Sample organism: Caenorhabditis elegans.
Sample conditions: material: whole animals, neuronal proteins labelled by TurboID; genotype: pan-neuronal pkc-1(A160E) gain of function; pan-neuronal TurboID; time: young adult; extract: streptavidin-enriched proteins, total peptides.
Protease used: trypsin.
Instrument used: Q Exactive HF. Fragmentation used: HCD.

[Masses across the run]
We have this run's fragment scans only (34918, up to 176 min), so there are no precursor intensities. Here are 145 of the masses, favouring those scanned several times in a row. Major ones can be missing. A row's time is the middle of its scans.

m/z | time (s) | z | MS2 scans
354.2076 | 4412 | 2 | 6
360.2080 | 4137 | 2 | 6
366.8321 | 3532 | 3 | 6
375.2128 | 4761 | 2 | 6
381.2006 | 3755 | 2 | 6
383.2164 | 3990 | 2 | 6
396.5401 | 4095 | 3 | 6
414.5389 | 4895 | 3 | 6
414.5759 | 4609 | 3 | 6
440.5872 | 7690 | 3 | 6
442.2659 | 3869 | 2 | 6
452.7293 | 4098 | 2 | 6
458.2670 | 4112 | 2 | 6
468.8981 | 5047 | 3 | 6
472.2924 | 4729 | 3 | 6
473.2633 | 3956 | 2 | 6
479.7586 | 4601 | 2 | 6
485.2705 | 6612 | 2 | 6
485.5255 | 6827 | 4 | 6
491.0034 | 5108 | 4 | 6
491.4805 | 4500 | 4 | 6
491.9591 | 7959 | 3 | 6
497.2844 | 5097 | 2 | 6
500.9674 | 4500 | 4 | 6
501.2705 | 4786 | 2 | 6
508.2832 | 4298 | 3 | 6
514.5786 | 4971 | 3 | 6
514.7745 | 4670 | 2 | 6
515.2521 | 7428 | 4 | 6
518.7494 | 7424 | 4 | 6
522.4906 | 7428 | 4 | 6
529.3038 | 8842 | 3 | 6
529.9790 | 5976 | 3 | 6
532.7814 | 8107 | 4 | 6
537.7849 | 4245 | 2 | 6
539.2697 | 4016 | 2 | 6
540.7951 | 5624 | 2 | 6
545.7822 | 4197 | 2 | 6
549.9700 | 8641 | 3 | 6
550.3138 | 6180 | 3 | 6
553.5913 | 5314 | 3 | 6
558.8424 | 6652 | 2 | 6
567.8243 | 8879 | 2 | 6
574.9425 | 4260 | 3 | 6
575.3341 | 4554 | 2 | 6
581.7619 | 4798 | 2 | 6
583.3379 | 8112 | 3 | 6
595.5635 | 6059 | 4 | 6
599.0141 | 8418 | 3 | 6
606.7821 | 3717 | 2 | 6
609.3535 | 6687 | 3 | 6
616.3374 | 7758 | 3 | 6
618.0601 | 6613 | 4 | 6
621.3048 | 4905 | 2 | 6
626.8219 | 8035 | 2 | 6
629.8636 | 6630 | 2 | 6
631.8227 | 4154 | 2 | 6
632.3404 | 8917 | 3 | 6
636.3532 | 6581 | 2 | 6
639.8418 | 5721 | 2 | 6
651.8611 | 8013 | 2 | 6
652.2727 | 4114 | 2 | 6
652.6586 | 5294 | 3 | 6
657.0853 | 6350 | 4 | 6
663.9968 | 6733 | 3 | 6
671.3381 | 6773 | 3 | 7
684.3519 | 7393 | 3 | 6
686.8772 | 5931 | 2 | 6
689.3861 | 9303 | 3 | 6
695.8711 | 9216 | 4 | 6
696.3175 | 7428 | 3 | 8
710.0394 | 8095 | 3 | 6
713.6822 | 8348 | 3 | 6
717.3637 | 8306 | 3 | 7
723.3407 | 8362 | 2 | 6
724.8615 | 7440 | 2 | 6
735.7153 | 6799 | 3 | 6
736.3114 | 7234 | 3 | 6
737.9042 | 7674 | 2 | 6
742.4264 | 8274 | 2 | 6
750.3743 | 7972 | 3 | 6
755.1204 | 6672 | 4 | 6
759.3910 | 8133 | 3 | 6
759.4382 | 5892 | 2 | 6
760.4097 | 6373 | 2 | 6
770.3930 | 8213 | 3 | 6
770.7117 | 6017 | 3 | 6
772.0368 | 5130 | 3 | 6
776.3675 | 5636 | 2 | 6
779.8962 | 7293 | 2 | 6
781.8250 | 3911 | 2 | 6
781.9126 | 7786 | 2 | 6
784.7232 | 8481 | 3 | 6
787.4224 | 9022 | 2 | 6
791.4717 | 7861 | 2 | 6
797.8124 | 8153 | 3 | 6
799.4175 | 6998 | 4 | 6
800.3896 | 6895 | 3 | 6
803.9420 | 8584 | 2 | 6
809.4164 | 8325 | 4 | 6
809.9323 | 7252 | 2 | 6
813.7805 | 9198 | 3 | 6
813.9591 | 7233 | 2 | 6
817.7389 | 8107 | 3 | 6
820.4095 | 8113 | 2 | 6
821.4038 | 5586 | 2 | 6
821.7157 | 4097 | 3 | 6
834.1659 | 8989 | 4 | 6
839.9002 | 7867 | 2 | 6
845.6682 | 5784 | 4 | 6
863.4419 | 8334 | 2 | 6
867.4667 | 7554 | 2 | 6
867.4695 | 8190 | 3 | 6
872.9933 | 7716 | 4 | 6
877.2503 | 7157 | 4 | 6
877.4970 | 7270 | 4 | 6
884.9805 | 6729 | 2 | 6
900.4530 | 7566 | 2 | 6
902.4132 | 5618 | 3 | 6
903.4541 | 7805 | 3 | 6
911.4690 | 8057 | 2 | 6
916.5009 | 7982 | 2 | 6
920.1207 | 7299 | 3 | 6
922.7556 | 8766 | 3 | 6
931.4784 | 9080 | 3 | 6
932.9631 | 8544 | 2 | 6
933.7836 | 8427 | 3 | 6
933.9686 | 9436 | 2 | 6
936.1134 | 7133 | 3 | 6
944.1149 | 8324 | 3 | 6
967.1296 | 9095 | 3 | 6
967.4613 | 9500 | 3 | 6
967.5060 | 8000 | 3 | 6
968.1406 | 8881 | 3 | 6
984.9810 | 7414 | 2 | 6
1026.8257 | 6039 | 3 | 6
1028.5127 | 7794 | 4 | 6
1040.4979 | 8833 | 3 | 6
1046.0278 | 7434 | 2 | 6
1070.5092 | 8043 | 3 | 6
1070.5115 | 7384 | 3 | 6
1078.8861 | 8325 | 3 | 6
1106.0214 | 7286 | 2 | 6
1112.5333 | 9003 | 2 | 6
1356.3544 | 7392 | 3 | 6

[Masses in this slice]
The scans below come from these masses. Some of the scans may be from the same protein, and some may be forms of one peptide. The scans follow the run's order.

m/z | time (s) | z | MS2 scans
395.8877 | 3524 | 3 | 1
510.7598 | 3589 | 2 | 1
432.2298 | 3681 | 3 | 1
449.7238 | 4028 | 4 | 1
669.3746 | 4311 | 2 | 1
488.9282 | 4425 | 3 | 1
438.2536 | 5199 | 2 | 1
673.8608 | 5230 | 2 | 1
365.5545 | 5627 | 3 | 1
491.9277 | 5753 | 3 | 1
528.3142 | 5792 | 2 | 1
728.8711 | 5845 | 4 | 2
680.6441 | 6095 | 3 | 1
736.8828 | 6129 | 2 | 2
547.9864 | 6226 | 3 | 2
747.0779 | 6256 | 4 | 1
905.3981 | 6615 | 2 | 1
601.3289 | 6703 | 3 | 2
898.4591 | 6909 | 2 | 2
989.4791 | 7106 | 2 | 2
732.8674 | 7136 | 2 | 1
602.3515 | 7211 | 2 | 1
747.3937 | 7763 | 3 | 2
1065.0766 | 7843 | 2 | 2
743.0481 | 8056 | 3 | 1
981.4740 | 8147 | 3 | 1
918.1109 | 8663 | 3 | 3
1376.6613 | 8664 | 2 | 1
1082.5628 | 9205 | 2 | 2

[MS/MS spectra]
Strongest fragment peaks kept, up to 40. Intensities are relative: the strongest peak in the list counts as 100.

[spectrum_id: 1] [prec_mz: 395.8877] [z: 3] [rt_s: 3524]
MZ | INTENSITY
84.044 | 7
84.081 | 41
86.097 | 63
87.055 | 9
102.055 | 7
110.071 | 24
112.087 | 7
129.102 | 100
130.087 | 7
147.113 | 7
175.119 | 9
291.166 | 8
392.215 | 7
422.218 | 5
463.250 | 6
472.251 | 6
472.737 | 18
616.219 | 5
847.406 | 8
Top candidate: IKPPSAEATSGK
Match probability: 0.98
From: 5'-3' exoribonuclease 1 (xrn-1, Q9BHK7)
Labelled peaks: y1 +K 147.113, y3 +SG 291.166, y4 +T 392.215, y5 +A 463.250, y9 847.406, y10^2+ +P 472.737, y1-18 129.102, y1-17 130.087, E-18 immonium 84.044, K-17 immonium 84.081, L/I immonium 86.097, E immonium 102.055

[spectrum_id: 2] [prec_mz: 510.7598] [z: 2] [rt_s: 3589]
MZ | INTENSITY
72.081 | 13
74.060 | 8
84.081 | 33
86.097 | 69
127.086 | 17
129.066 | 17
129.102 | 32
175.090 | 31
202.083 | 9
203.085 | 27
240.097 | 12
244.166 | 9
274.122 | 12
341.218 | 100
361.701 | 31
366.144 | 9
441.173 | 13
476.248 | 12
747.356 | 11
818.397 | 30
Top candidate: (pyro)-QQSGGAPAPPK
Match probability: 0.90
From: C3H1-type domain-containing protein (CELE_Y53G8AR.9, Q9N3F7)
Labelled peaks: y2 +PK 244.166, y3 +P 341.218, b2 +(pyro)-QQ 240.097, b5 +SGG 441.173, y1-18 129.102, b4-18 366.144, internal SGG 202.083, K-17 immonium 84.081

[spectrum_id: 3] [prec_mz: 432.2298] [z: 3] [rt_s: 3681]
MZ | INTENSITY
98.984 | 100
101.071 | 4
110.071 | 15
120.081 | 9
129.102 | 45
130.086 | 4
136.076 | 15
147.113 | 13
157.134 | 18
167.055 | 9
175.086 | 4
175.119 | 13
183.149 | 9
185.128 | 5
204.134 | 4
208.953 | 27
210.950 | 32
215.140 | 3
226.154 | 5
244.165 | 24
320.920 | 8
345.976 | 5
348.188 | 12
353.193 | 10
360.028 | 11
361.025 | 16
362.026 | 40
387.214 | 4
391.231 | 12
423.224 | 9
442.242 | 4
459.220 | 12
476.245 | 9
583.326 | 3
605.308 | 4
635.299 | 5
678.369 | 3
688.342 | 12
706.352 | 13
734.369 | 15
Top candidate: VRGEYTIQGSGK
Match probability: 0.99
From: dTDP-D-glucose 4,6-dehydratase (rml-4, Q17556)
Labelled peaks: y1 +K 147.113, y2 +G 204.134, y4 +GS 348.188, y5 +Q 476.245, b4 442.242, b5 +Y 605.308, b6 +T 706.352, y1-18 129.102, y1-17 130.086, y5-17 459.220, b2-17^2+ 120.081, b6-18 688.342, Q immonium 101.071, Y immonium 136.076

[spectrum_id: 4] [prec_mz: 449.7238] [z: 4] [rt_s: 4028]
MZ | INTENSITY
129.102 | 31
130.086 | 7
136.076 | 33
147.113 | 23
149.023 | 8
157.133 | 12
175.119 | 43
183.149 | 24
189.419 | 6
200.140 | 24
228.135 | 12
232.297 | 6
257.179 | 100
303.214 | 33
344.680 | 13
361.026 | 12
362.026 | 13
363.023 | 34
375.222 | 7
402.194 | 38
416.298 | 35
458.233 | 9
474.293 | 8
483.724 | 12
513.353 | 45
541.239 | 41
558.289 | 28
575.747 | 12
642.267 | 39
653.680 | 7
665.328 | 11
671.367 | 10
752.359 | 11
Top candidate: RRPYDDYDSDPIKR
Match probability: 0.99
From: C3H1-type domain-containing protein (CELE_Y53G8AR.9, Q9N3F7)
Labelled peaks: y1 +R 175.119, y2 +K 303.214, y3 +I 416.298, y4 +P 513.353, y4^2+ 257.179, b5^2+ 344.680, b6^2+ +D 402.194, b7^2+ +Y 483.724, b8^2+ +D 541.239, b10^2+ +SD 642.267, y3-17^2+ 200.140, b9-18^2+ 575.747, Y immonium 136.076

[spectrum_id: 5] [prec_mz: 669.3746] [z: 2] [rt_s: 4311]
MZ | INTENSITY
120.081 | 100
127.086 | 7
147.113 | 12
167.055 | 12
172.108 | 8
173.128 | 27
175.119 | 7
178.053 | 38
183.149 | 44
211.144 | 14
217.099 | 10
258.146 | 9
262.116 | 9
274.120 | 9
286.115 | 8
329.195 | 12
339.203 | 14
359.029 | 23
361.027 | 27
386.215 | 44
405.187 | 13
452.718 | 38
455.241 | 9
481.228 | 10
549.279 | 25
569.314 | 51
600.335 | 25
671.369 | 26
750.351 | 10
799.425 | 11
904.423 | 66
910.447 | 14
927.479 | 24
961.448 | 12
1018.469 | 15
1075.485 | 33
Top candidate: SIPIQQAPVEQK
Match probability: 0.99
From: Heat shock protein Hsp-16.1/Hsp-16.11 (hsp-16.1, P34696)
Labelled peaks: y1 +K 147.113, y5 600.335, y6 +A 671.369, y7 +Q 799.425, y8 +Q 927.479, y10^2+ +PI 569.314, y2-17 258.146, y8-17 910.447, y8-18^2+ 455.241, a2 173.128, internal PIQ 339.203
Looks chimeric with: GGFGGGPGSNYGPGR/2 at m/z 668.80, with y1 175.119, b3 262.116, y4 386.215, y5 549.279, y7 750.351, y9 904.423, y10 961.448, y11 1018.469, y12 1075.485

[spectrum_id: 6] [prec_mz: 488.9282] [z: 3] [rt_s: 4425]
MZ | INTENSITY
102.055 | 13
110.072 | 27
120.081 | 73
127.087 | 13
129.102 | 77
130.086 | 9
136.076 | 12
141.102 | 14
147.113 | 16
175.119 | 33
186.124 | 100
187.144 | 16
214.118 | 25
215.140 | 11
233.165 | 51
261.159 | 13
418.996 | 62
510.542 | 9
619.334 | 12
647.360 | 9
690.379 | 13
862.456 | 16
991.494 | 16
Top candidate: NVFIEATATDKQK
Match probability: 0.99
From: Phenylalanine--tRNA ligase beta subunit (fars-3, Q19713)
Labelled peaks: y1 +K 147.113, y5 619.334, y6 +A 690.379, y8 +AT 862.456, y9 +E 991.494, b2 +NV 214.118, y1-18 129.102, y1-17 130.086, a2 186.124, internal FI-28 233.165, internal FI 261.159, E immonium 102.055, F immonium 120.081

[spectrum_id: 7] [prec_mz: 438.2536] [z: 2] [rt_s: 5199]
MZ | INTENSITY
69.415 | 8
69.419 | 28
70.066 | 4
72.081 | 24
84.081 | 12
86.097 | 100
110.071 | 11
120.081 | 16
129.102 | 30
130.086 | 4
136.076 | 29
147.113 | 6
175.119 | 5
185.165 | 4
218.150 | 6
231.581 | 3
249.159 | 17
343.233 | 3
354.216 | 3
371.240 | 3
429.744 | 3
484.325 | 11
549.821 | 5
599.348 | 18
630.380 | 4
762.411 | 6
Top candidate: IYDLPVR
Match probability: 0.99
From: Large ribosomal subunit protein uL23m (mrpl-23, Q9GYS9)
Labelled peaks: y1 +R 175.119, y3 +PV 371.240, y4 +L 484.325, y5 +D 599.348, y6 +Y 762.411, y3-17 354.216, a2 249.159, precursor-17^2+ 429.744, P immonium 70.066, V immonium 72.081, L/I immonium 86.097, Y immonium 136.076

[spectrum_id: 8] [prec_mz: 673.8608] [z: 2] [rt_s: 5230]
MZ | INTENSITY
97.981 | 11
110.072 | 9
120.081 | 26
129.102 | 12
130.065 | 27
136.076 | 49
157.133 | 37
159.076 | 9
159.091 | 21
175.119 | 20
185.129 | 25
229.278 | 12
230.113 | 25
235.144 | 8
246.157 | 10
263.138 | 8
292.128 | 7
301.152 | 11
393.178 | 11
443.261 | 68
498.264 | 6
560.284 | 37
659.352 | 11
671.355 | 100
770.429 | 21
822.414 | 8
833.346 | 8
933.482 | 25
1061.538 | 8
Top candidate: ALTGAYVPMPAQK
Match probability: 0.99
From: 5'-3' exoribonuclease 1 (xrn-1, Q9BHK7)
Labelled peaks: y4 443.261, y6 +PM 671.355, y7 +V 770.429, y8 +Y 933.482, y10 +GA 1061.538, b2 +AL 185.129, y1-18 129.102, a2 157.133, internal TG 159.076, internal TGA 230.113, internal YV-28 235.144, internal YV 263.138, internal GAY 292.128, internal TGAY 393.178, Y immonium 136.076

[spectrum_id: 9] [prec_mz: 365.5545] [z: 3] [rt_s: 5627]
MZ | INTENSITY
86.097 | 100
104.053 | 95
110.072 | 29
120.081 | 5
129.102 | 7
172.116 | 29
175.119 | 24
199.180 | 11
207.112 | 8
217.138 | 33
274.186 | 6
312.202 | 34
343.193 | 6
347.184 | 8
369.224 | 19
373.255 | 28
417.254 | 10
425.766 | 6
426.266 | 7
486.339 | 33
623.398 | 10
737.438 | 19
Top candidate: MLLNHLVVR
Match probability: 0.99
From: Protein let-418 (let-418, G5EBZ4)
Labelled peaks: y1 +R 175.119, y2 +V 274.186, y3 +V 373.255, y4 +L 486.339, y5 +H 623.398, y5^2+ 312.202, y6 +N 737.438, y6^2+ 369.224, y7^2+ +L 425.766, y7-17^2+ 417.254, a2 217.138, L/I immonium 86.097, M immonium 104.053, H immonium 110.072, y7^2+ isotope 426.266

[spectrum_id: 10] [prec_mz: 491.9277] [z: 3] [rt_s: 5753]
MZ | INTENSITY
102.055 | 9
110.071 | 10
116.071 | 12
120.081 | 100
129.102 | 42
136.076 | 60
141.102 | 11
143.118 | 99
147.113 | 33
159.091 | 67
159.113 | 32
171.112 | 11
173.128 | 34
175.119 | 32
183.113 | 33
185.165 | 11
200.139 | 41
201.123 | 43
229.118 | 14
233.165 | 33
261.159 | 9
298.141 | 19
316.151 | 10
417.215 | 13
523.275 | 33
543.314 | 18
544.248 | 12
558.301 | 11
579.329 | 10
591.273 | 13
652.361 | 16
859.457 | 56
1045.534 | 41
Top candidate: IDSIWGGDDKIVR
Match probability: 0.95
From: 5'-3' exoribonuclease 1 (xrn-1, Q9BHK7)
Labelled peaks: y1 +R 175.119, y8 859.457, y9 +W 1045.534, y9^2+ 523.275, b2 +ID 229.118, b3 +S 316.151, b10^2+ 544.248, b3-18 298.141, a2 201.123, W immonium 159.091

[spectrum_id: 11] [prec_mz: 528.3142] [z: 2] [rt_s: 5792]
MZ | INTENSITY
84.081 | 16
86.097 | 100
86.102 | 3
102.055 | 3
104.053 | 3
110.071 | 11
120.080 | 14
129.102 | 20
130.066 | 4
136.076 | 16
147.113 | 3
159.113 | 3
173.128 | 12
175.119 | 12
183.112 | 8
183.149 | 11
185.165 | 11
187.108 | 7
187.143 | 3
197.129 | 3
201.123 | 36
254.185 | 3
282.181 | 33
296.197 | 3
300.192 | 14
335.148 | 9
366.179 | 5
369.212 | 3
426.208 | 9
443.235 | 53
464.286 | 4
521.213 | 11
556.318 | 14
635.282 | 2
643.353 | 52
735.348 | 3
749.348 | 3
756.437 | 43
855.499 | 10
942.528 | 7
Top candidate: LSVLSLPGNR
Match probability: 0.99
From: Protein phosphatase 1 regulatory subunit SDS22 homolog (sds-22, P45969)
Labelled peaks: y1 +R 175.119, y4 +PGN 443.235, y5 +L 556.318, y6 +S 643.353, y7 +L 756.437, y8 +V 855.499, y9 +S 942.528, b2 +LS 201.123, b3 +V 300.192, y4-17 426.208, b2-18 183.112, b3-18 282.181, a2 173.128, internal SV-28 159.113, internal SV 187.108, L/I immonium 86.097

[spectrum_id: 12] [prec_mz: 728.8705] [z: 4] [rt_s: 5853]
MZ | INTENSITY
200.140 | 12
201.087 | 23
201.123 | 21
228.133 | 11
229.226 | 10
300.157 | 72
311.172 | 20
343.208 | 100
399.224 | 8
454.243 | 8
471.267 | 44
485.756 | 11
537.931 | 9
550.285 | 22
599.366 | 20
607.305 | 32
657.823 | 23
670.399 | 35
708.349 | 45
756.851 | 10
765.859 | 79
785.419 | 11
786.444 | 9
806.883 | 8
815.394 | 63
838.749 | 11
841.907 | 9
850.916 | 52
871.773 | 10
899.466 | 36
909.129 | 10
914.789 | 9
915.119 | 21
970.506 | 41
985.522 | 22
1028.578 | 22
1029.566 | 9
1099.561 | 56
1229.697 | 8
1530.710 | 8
Top candidate: VAEVTEKLDNLAVDTTNEANDAKQPAR
Match probability: 0.99
From: CSD domain-containing protein (cey-4, G5EDV3)
Labelled peaks: y3 +PAR 343.208, y4 +Q 471.267, y5 +K 599.366, y6 +A 670.399, y7 +D 785.419, y8 +N 899.466, y9 +A 970.506, y9^2+ 485.756, y11^2+ +NE 607.305, y12^2+ +T 657.823, y13^2+ +T 708.349, y14 +D 1530.710, y14^2+ 765.859, y15^2+ +V 815.394, y16^2+ +A 850.916, y23^3+ 838.749, y24^3+ +V 871.773, y25^3+ +E 914.789, b3 +VAE 300.157, b4 +V 399.224, b9 985.522, b10 +N 1099.561, b10^2+ 550.285, y4-17 454.243, y14-18^2+ 756.851, y15-17^2+ 806.883, y16-18^2+ 841.907, internal AK 200.140, internal AE 201.087, internal VT 201.123, internal NL 228.133, y25^3+ isotope 915.119

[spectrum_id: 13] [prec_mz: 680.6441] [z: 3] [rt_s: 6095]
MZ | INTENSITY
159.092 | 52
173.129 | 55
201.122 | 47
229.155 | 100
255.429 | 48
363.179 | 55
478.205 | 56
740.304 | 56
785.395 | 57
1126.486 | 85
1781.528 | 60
Top candidate: AKNDLGWEPTTSFDDGMR
Match probability: 0.90
From: dTDP-D-glucose 4,6-dehydratase (rml-4, Q17556)
Labelled peaks: y3 +GMR 363.179, y4 +D 478.205, y6 +FD 740.304, y10 1126.486, b7 785.395, W immonium 159.092

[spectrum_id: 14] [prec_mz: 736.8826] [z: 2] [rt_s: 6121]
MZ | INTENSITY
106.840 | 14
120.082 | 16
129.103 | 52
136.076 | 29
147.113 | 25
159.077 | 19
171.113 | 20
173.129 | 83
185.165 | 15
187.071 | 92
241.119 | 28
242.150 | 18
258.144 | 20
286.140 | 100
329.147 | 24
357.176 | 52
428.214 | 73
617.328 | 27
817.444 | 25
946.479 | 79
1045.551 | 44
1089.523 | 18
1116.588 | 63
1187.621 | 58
Top candidate: DAVAAVESLNNIEK
Match probability: 0.99
From: PCI domain-containing protein (rpn-5, Q19324)
Labelled peaks: y1 +K 147.113, y5 617.328, y7 +SL 817.444, y8 +E 946.479, y9 +V 1045.551, y10 +A 1116.588, y11 +A 1187.621, b2 +DA 187.071, b3 +V 286.140, b4 +A 357.176, b5 +A 428.214, y1-18 129.103, a2 159.077, a3 258.144, internal AV 171.113, internal AVA 242.150

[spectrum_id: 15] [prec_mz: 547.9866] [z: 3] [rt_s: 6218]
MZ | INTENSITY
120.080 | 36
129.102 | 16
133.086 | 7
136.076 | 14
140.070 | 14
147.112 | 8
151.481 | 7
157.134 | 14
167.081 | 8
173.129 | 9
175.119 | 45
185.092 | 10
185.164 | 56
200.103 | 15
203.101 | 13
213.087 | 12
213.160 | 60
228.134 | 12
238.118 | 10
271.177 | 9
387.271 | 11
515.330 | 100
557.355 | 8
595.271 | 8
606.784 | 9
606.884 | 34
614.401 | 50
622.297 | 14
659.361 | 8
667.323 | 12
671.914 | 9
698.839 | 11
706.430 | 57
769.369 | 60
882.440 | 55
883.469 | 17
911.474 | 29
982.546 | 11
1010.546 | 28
Top candidate: ETAQVRPFVVGAVLR
Match probability: 0.99
From: Phenylalanine--tRNA ligase beta subunit (fars-3, Q19713)
Labelled peaks: y1 +R 175.119, y3 +VL 387.271, y5 +GA 515.330, y6 +V 614.401, y11^2+ 606.884, y13^2+ +AQ 706.430, y2-17 271.177, b2-18 213.087, b8-18 911.474, b9-18 1010.546, a2 203.101, internal VL-28 185.164, internal AQ 200.103, internal VL 213.160, internal QV 228.134, F immonium 120.080

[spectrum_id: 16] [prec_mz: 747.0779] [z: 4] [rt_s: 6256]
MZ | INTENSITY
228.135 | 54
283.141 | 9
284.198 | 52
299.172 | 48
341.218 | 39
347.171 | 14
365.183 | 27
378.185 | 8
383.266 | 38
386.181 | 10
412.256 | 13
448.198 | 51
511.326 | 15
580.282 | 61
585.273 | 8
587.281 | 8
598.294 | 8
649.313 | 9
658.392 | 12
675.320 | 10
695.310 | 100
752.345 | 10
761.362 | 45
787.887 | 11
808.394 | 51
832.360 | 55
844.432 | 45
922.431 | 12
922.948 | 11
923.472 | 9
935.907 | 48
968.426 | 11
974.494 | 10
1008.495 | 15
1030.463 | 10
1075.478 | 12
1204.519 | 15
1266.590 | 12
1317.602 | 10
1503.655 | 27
Top candidate: FYHPSEAPPISDHDYNFC(cam)IDYQNR
Match probability: 0.90
From: C3H1-type domain-containing protein (CELE_Y53G8AR.9, Q9N3F7)
Labelled peaks: y4 580.282, y5 +D 695.310, y6 +I 808.394, y7 +C(cam) 968.426, b3 +FYH 448.198, b7 832.360, b16^2+ 935.907, a2 283.141

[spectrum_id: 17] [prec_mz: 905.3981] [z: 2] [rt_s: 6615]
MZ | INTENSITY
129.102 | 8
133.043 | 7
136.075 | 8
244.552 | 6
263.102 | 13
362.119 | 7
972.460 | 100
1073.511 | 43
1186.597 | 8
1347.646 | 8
Top candidate: FDSNC(cam)ITPGTYFMTR
Match probability: 0.90
From: 5'-3' exoribonuclease 1 (xrn-1, Q9BHK7)
Labelled peaks: y8 972.460, y9 +T 1073.511, y10 +I 1186.597, b2 +FD 263.102, C(cam) immonium 133.043, Y immonium 136.075

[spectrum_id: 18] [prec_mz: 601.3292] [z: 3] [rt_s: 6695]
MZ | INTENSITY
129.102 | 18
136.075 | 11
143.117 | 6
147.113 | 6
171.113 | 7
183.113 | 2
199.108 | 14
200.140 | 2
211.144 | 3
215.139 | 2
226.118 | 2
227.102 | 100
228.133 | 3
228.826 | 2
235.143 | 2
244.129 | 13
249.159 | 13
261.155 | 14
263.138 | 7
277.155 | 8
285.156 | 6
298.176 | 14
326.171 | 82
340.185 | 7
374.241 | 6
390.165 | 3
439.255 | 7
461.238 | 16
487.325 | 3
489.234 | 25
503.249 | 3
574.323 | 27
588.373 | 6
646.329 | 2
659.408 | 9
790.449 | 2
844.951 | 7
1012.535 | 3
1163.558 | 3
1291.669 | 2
Top candidate: IGINLKDEEMATLLNK
Match probability: 0.99
From: Phenylalanine--tRNA ligase beta subunit (fars-3, Q19713)
Labelled peaks: y1 +K 147.113, y2 +N 261.155, y3 +L 374.241, y4 +L 487.325, y5 +T 588.373, y6 +A 659.408, y7 +M 790.449, y10 +DEE 1163.558, y11 +K 1291.669, y11^2+ 646.329, y15^2+ 844.951, b2 +IG 171.113, b9 1012.535, y1-18 129.102, y2-17 244.129, a2 143.117

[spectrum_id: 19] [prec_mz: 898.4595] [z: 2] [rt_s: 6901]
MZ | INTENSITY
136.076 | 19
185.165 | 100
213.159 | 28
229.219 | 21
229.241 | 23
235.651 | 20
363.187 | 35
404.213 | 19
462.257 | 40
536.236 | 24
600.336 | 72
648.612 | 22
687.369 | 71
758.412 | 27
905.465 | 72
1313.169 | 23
Top candidate: VIEDSSFLFASPVQEK
Match probability: 0.90
From: Tumor protein p53-inducible protein 11 (CELE_Y9C12A.1, Q9N4P4)
Labelled peaks: y3 +QEK 404.213, y5 +PV 600.336, y6 +S 687.369, y7 +A 758.412, y8 +F 905.465, b2 +VI 213.159, a2 185.165

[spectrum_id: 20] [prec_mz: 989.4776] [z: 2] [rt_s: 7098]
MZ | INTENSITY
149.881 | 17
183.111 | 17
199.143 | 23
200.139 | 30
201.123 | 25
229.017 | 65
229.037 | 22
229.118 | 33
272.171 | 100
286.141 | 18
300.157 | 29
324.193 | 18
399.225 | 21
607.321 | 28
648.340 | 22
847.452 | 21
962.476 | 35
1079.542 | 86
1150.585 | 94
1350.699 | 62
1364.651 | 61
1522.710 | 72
Top candidate: VVEQGTSSEVDFEWIPR
Match probability: 0.90
From: Translocon-associated protein subunit alpha (trap-1, Q95XT5)
Labelled peaks: y2 +PR 272.171, y6 847.452, y7 +D 962.476, y11 1364.651, y13 +GT 1522.710, b2 +VV 199.143
Looks chimeric with: EVLGEVSLASSVAQFNQAK/2 at m/z 989.02, with b2 229.118, b4 399.225, y5 607.321, y10 1079.542, y11 1150.585, y13 1350.699

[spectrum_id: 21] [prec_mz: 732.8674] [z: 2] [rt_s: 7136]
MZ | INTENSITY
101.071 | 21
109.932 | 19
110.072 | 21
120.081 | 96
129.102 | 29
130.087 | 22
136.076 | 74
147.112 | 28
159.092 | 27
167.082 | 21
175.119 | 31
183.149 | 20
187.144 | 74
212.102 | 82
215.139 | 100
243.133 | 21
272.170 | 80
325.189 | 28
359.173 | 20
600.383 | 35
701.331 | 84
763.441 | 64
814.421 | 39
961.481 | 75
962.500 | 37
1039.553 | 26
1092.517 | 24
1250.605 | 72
Top candidate: ITGTMFLWNEPR
Match probability: 0.99
From: 5'-3' exoribonuclease 1 (xrn-1, Q9BHK7)
Labelled peaks: y1 +R 175.119, y2 +P 272.170, y5 +WNE 701.331, y6 +L 814.421, y7 +F 961.481, y8 +M 1092.517, y10 +GT 1250.605, b2 +IT 215.139, a2 187.144, F immonium 120.081, W immonium 159.092

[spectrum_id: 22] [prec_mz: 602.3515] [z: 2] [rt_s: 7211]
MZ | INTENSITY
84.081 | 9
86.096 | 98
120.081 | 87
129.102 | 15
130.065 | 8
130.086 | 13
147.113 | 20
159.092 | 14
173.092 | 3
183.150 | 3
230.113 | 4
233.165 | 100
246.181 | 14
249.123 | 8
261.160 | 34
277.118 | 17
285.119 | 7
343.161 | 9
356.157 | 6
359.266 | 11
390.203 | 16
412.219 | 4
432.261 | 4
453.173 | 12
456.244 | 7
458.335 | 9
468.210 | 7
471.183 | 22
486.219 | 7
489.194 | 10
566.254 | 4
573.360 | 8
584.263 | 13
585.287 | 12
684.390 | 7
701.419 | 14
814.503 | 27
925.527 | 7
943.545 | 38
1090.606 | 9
Top candidate: LFELQDVIVK
Match probability: 0.99
From: Phenylalanine--tRNA ligase beta subunit (fars-3, Q19713)
Labelled peaks: y1 +K 147.113, y2 +V 246.181, y3 +I 359.266, y4 +V 458.335, y5 +D 573.360, y6 +Q 701.419, y7 +L 814.503, y8 +E 943.545, y9 +F 1090.606, b2 +LF 261.160, b3 +E 390.203, y1-18 129.102, y1-17 130.086, y6-17 684.390, y8-18 925.527, a2 233.165, internal FE-28 249.123, internal FE 277.118, internal QDV 343.161, internal LQDV 456.244, internal ELQD 486.219, K-17 immonium 84.081, L/I immonium 86.096, F immonium 120.081

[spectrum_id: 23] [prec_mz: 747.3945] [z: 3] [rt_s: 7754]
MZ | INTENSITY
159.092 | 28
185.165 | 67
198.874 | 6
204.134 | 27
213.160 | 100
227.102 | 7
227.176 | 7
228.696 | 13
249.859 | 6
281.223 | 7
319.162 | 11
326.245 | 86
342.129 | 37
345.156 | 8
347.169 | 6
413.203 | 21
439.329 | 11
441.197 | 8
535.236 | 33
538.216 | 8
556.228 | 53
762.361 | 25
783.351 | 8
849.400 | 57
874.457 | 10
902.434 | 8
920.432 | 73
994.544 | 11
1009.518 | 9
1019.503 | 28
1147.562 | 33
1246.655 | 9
Top candidate: VILLPEDVDVGAVASNLSEDGK
Match probability: 0.99
From: Heat shock protein Hsp-16.1/Hsp-16.11 (hsp-16.1, P34696) (or a close relative)
Labelled peaks: y2 +GK 204.134, y3 +D 319.162, y5 +SE 535.236, y7 +NL 762.361, y8 +S 849.400, y9 +A 920.432, y10 +V 1019.503, y12 +GA 1147.562, b2 +VI 213.160, b3 +L 326.245, b4 +L 439.329, b9 994.544, a2 185.165, internal PE 227.102, internal IL 227.176, internal PED 342.129, internal PEDV 441.197, internal PEDVD 556.228

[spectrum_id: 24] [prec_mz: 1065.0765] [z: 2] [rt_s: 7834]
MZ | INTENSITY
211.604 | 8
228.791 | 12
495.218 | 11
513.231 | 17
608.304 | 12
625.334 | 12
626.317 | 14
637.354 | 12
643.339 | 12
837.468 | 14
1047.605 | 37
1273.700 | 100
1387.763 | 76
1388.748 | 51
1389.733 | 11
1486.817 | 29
Top candidate: SGGTLNLVNPEPISLYEVVK
Match probability: 0.90
From: dTDP-D-glucose 4,6-dehydratase (rml-4, Q17556)
Labelled peaks: y5 637.354, y7 +SL 837.468, y9 +PI 1047.605, y11 +PE 1273.700, y13 +VN 1486.817, b7 643.339, b6-17 513.231, b7-18 625.334, b7-17 626.317

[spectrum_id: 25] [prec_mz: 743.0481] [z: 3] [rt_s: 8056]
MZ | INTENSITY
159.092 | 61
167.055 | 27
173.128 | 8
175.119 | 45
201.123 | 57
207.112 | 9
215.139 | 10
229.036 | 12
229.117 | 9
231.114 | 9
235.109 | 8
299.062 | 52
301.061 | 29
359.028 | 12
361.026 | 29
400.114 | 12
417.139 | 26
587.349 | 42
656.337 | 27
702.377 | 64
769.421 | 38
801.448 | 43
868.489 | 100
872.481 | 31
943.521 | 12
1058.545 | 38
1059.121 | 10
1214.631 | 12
Top candidate: KGAAAQEIVWDDAAVDALLDR
Match probability: 0.99
From: Protein let-418 (let-418, G5EBZ4)
Labelled peaks: y1 +R 175.119, y5 587.349, y6 +D 702.377, y7 +V 801.448, y8 +A 872.481, y9 +A 943.521, y10 +D 1058.545, b7 656.337, b8 +I 769.421, b9 +V 868.489, internal LD-28 201.123, internal LD 229.117, internal WDD 417.139, W immonium 159.092

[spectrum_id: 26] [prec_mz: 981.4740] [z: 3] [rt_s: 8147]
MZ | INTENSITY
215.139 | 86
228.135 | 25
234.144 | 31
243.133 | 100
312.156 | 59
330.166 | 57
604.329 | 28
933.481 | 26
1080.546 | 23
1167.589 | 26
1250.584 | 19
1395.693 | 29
Top candidate: LESLNDFWANDNKVESFSEIEQLSK
Match probability: 0.90
From: Protein phosphatase 1 regulatory subunit SDS22 homolog (sds-22, P45969)
Labelled peaks: y2 +SK 234.144, y5 +EQL 604.329, y8 +SEI 933.481, y9 +F 1080.546, y10 +S 1167.589, y12 +VE 1395.693, y21^2+ 1250.584, b2 +LE 243.133, b3 +S 330.166, b3-18 312.156, a2 215.139, internal LN 228.135

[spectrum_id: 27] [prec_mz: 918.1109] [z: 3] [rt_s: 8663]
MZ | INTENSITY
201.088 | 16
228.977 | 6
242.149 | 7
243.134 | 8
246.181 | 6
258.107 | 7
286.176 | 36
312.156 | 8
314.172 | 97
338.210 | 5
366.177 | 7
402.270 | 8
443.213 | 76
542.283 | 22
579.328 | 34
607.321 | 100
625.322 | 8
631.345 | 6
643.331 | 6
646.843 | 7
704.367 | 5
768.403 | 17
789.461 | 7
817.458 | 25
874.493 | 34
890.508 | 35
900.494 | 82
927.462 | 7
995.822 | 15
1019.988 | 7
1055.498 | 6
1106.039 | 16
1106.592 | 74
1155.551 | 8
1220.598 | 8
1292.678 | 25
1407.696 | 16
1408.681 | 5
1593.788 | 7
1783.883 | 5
Top candidate: (ac)-SAIEVTADAASTWDWPLQHNDGVVK
Match probability: 0.99
From: Heat shock protein Hsp-12.2 (hsp-12.2, P34328)
Labelled peaks: y2 +VK 246.181, y4 +GV 402.270, y6 +ND 631.345, y7 +H 768.403, y10 +PLQ 1106.592, y11 +W 1292.678, y11^2+ 646.843, y12 +D 1407.696, y12^2+ 704.367, y13 +W 1593.788, y18^2+ 1019.988, y19^2+ +A 1055.498, y20^2+ +T 1106.039, y21^2+ +V 1155.551, b2 +(ac)-SA 201.088, b3 +I 314.172, b4 +E 443.213, b5 +V 542.283, b6 +T 643.331, b6-18 625.322, a3 286.176, internal LQ 242.149, internal IE 243.134, internal ADA 258.107

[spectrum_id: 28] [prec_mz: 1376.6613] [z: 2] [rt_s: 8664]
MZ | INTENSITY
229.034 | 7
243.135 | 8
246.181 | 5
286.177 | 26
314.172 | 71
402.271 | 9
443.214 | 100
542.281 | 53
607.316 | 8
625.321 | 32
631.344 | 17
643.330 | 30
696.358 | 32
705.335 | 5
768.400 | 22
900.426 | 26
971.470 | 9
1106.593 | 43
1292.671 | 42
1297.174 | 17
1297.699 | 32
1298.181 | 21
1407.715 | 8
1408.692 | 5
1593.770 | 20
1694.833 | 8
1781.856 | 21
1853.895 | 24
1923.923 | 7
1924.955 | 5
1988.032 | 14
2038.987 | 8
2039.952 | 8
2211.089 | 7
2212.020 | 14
Same neutral mass as scan 27, at another charge and at about the same time. Shared peaks include scan 27's y2, y4, y6, y7, y10, y11, y12 and y13.
Top candidate: (ac)-SAIEVTADAASTWDWPLQHNDGVVK
Match probability: 0.99
From: Heat shock protein Hsp-12.2 (hsp-12.2, P34328)
Labelled peaks: y2 +VK 246.181, y4 +GV 402.271, y6 +ND 631.344, y7 +H 768.400, y10 +PLQ 1106.593, y11 +W 1292.671, y12 +D 1407.715, y13 +W 1593.770, y14 +T 1694.833, y15 +S 1781.856, y17 +AA 1923.923, y18 +D 2038.987, b3 +(ac)-SAI 314.172, b4 +E 443.214, b5 +V 542.281, b6 +T 643.330, b9 +ADA 900.426, b10 +A 971.470, b6-18 625.321, b7-18 696.358, a3 286.177, internal IE 243.135, internal PLQHND 705.335

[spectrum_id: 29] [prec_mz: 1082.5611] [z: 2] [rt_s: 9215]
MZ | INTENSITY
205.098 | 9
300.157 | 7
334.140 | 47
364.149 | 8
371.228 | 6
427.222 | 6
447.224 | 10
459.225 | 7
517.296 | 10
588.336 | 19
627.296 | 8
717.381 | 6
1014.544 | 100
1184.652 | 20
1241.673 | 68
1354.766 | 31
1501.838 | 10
Top candidate: FGELSEFLGGLPSLEAEQLK
Match probability: 0.99
From: 5'-3' exoribonuclease 1 (xrn-1, Q9BHK7)
Labelled peaks: y4 517.296, y5 +A 588.336, y6 +E 717.381, y9 +PSL 1014.544, y11 +GL 1184.652, y12 +G 1241.673, y13 +L 1354.766, y14 +F 1501.838, b2 +FG 205.098, b3 +E 334.140, b4 +L 447.224, y3-17 371.228, internal GEL 300.157, internal SEF 364.149, internal PSLE 427.222, internal PSLEAE 627.296

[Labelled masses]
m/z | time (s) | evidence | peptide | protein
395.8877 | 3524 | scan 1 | IKPPSAEATSGK | xrn-1
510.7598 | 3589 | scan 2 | (pyro)-QQSGGAPAPPK | C3H1-type domain-containing protein (Q9N3F7)
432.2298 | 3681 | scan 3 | VRGEYTIQGSGK | rml-4
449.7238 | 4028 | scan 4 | RRPYDDYDSDPIKR | C3H1-type domain-containing protein (Q9N3F7)
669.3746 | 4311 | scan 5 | SIPIQQAPVEQK | hsp-16.1
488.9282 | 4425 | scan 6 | NVFIEATATDKQK | fars-3
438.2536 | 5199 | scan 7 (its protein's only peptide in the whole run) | IYDLPVR | mrpl-23 (rests on one peptide)
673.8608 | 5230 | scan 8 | ALTGAYVPMPAQK | xrn-1
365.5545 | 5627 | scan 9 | MLLNHLVVR | let-418
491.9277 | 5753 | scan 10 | IDSIWGGDDKIVR | xrn-1
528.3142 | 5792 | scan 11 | LSVLSLPGNR | sds-22
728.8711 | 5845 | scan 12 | VAEVTEKLDNLAVDTTNEANDAKQPAR | cey-4
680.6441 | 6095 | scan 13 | AKNDLGWEPTTSFDDGMR | rml-4
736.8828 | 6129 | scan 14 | DAVAAVESLNNIEK | rpn-5
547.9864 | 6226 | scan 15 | ETAQVRPFVVGAVLR | fars-3
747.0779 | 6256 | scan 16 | FYHPSEAPPISDHDYNFC(cam)IDYQNR | C3H1-type domain-containing protein (Q9N3F7)
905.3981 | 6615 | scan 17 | FDSNC(cam)ITPGTYFMTR | xrn-1
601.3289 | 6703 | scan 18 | IGINLKDEEMATLLNK | fars-3
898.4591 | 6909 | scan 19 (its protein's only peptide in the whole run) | VIEDSSFLFASPVQEK | Tumor protein p53-inducible protein 11 (Q9N4P4) (rests on one peptide)
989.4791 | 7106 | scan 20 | VVEQGTSSEVDFEWIPR | trap-1
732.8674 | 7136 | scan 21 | ITGTMFLWNEPR | xrn-1
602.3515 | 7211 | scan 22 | LFELQDVIVK | fars-3
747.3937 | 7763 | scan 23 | VILLPEDVDVGAVASNLSEDGK | hsp-16.1 (or a close relative)
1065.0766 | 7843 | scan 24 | SGGTLNLVNPEPISLYEVVK | rml-4
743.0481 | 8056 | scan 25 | KGAAAQEIVWDDAAVDALLDR | let-418
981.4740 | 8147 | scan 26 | LESLNDFWANDNKVESFSEIEQLSK | sds-22
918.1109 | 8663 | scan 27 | (ac)-SAIEVTADAASTWDWPLQHNDGVVK | hsp-12.2
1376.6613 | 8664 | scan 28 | (ac)-SAIEVTADAASTWDWPLQHNDGVVK | hsp-12.2
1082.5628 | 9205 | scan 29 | FGELSEFLGGLPSLEAEQLK | xrn-1

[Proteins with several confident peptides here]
- Scans 1, 8, 10, 17, 21 and 29: 6 peptides of 5'-3' exoribonuclease 1 (xrn-1, Q9BHK7). These scans cover residues 128-142, 780-792, 992-1003, 1106-1125, 1263-1275 and 1331-1342 of its 1591 residues.
- Scans 2, 4 and 16: 3 peptides of C3H1-type domain-containing protein (CELE_Y53G8AR.9, Q9N3F7). These scans cover residues 75-98, 224-237 and 283-293 of its 315 residues.
- Scans 3, 13 and 24: 3 peptides of dTDP-D-glucose 4,6-dehydratase (rml-4, Q17556). These scans cover residues 210-221, 303-320 and 548-567 of its 631 residues.
- Scans 5 and 23: 2 peptides of Heat shock protein Hsp-16.1/Hsp-16.11 (hsp-16.1, P34696). These scans cover residues 95-116 and 131-142 of its 145 residues. 1 of the peptides could also come from a close relative.
- Scans 6, 15, 18 and 22: 4 peptides of Phenylalanine--tRNA ligase beta subunit (fars-3, Q19713). These scans cover residues 114-128, 251-263, 320-335 and 475-484 of its 591 residues.
- Scans 9 and 25: 2 peptides of Protein let-418 (let-418, G5EBZ4). These scans cover residues 1068-1076 and 1119-1139 of its 1829 residues.
- Scans 11 and 26: 2 peptides of Protein phosphatase 1 regulatory subunit SDS22 homolog (sds-22, P45969). These scans cover residues 193-202 and 256-280 of its 326 residues.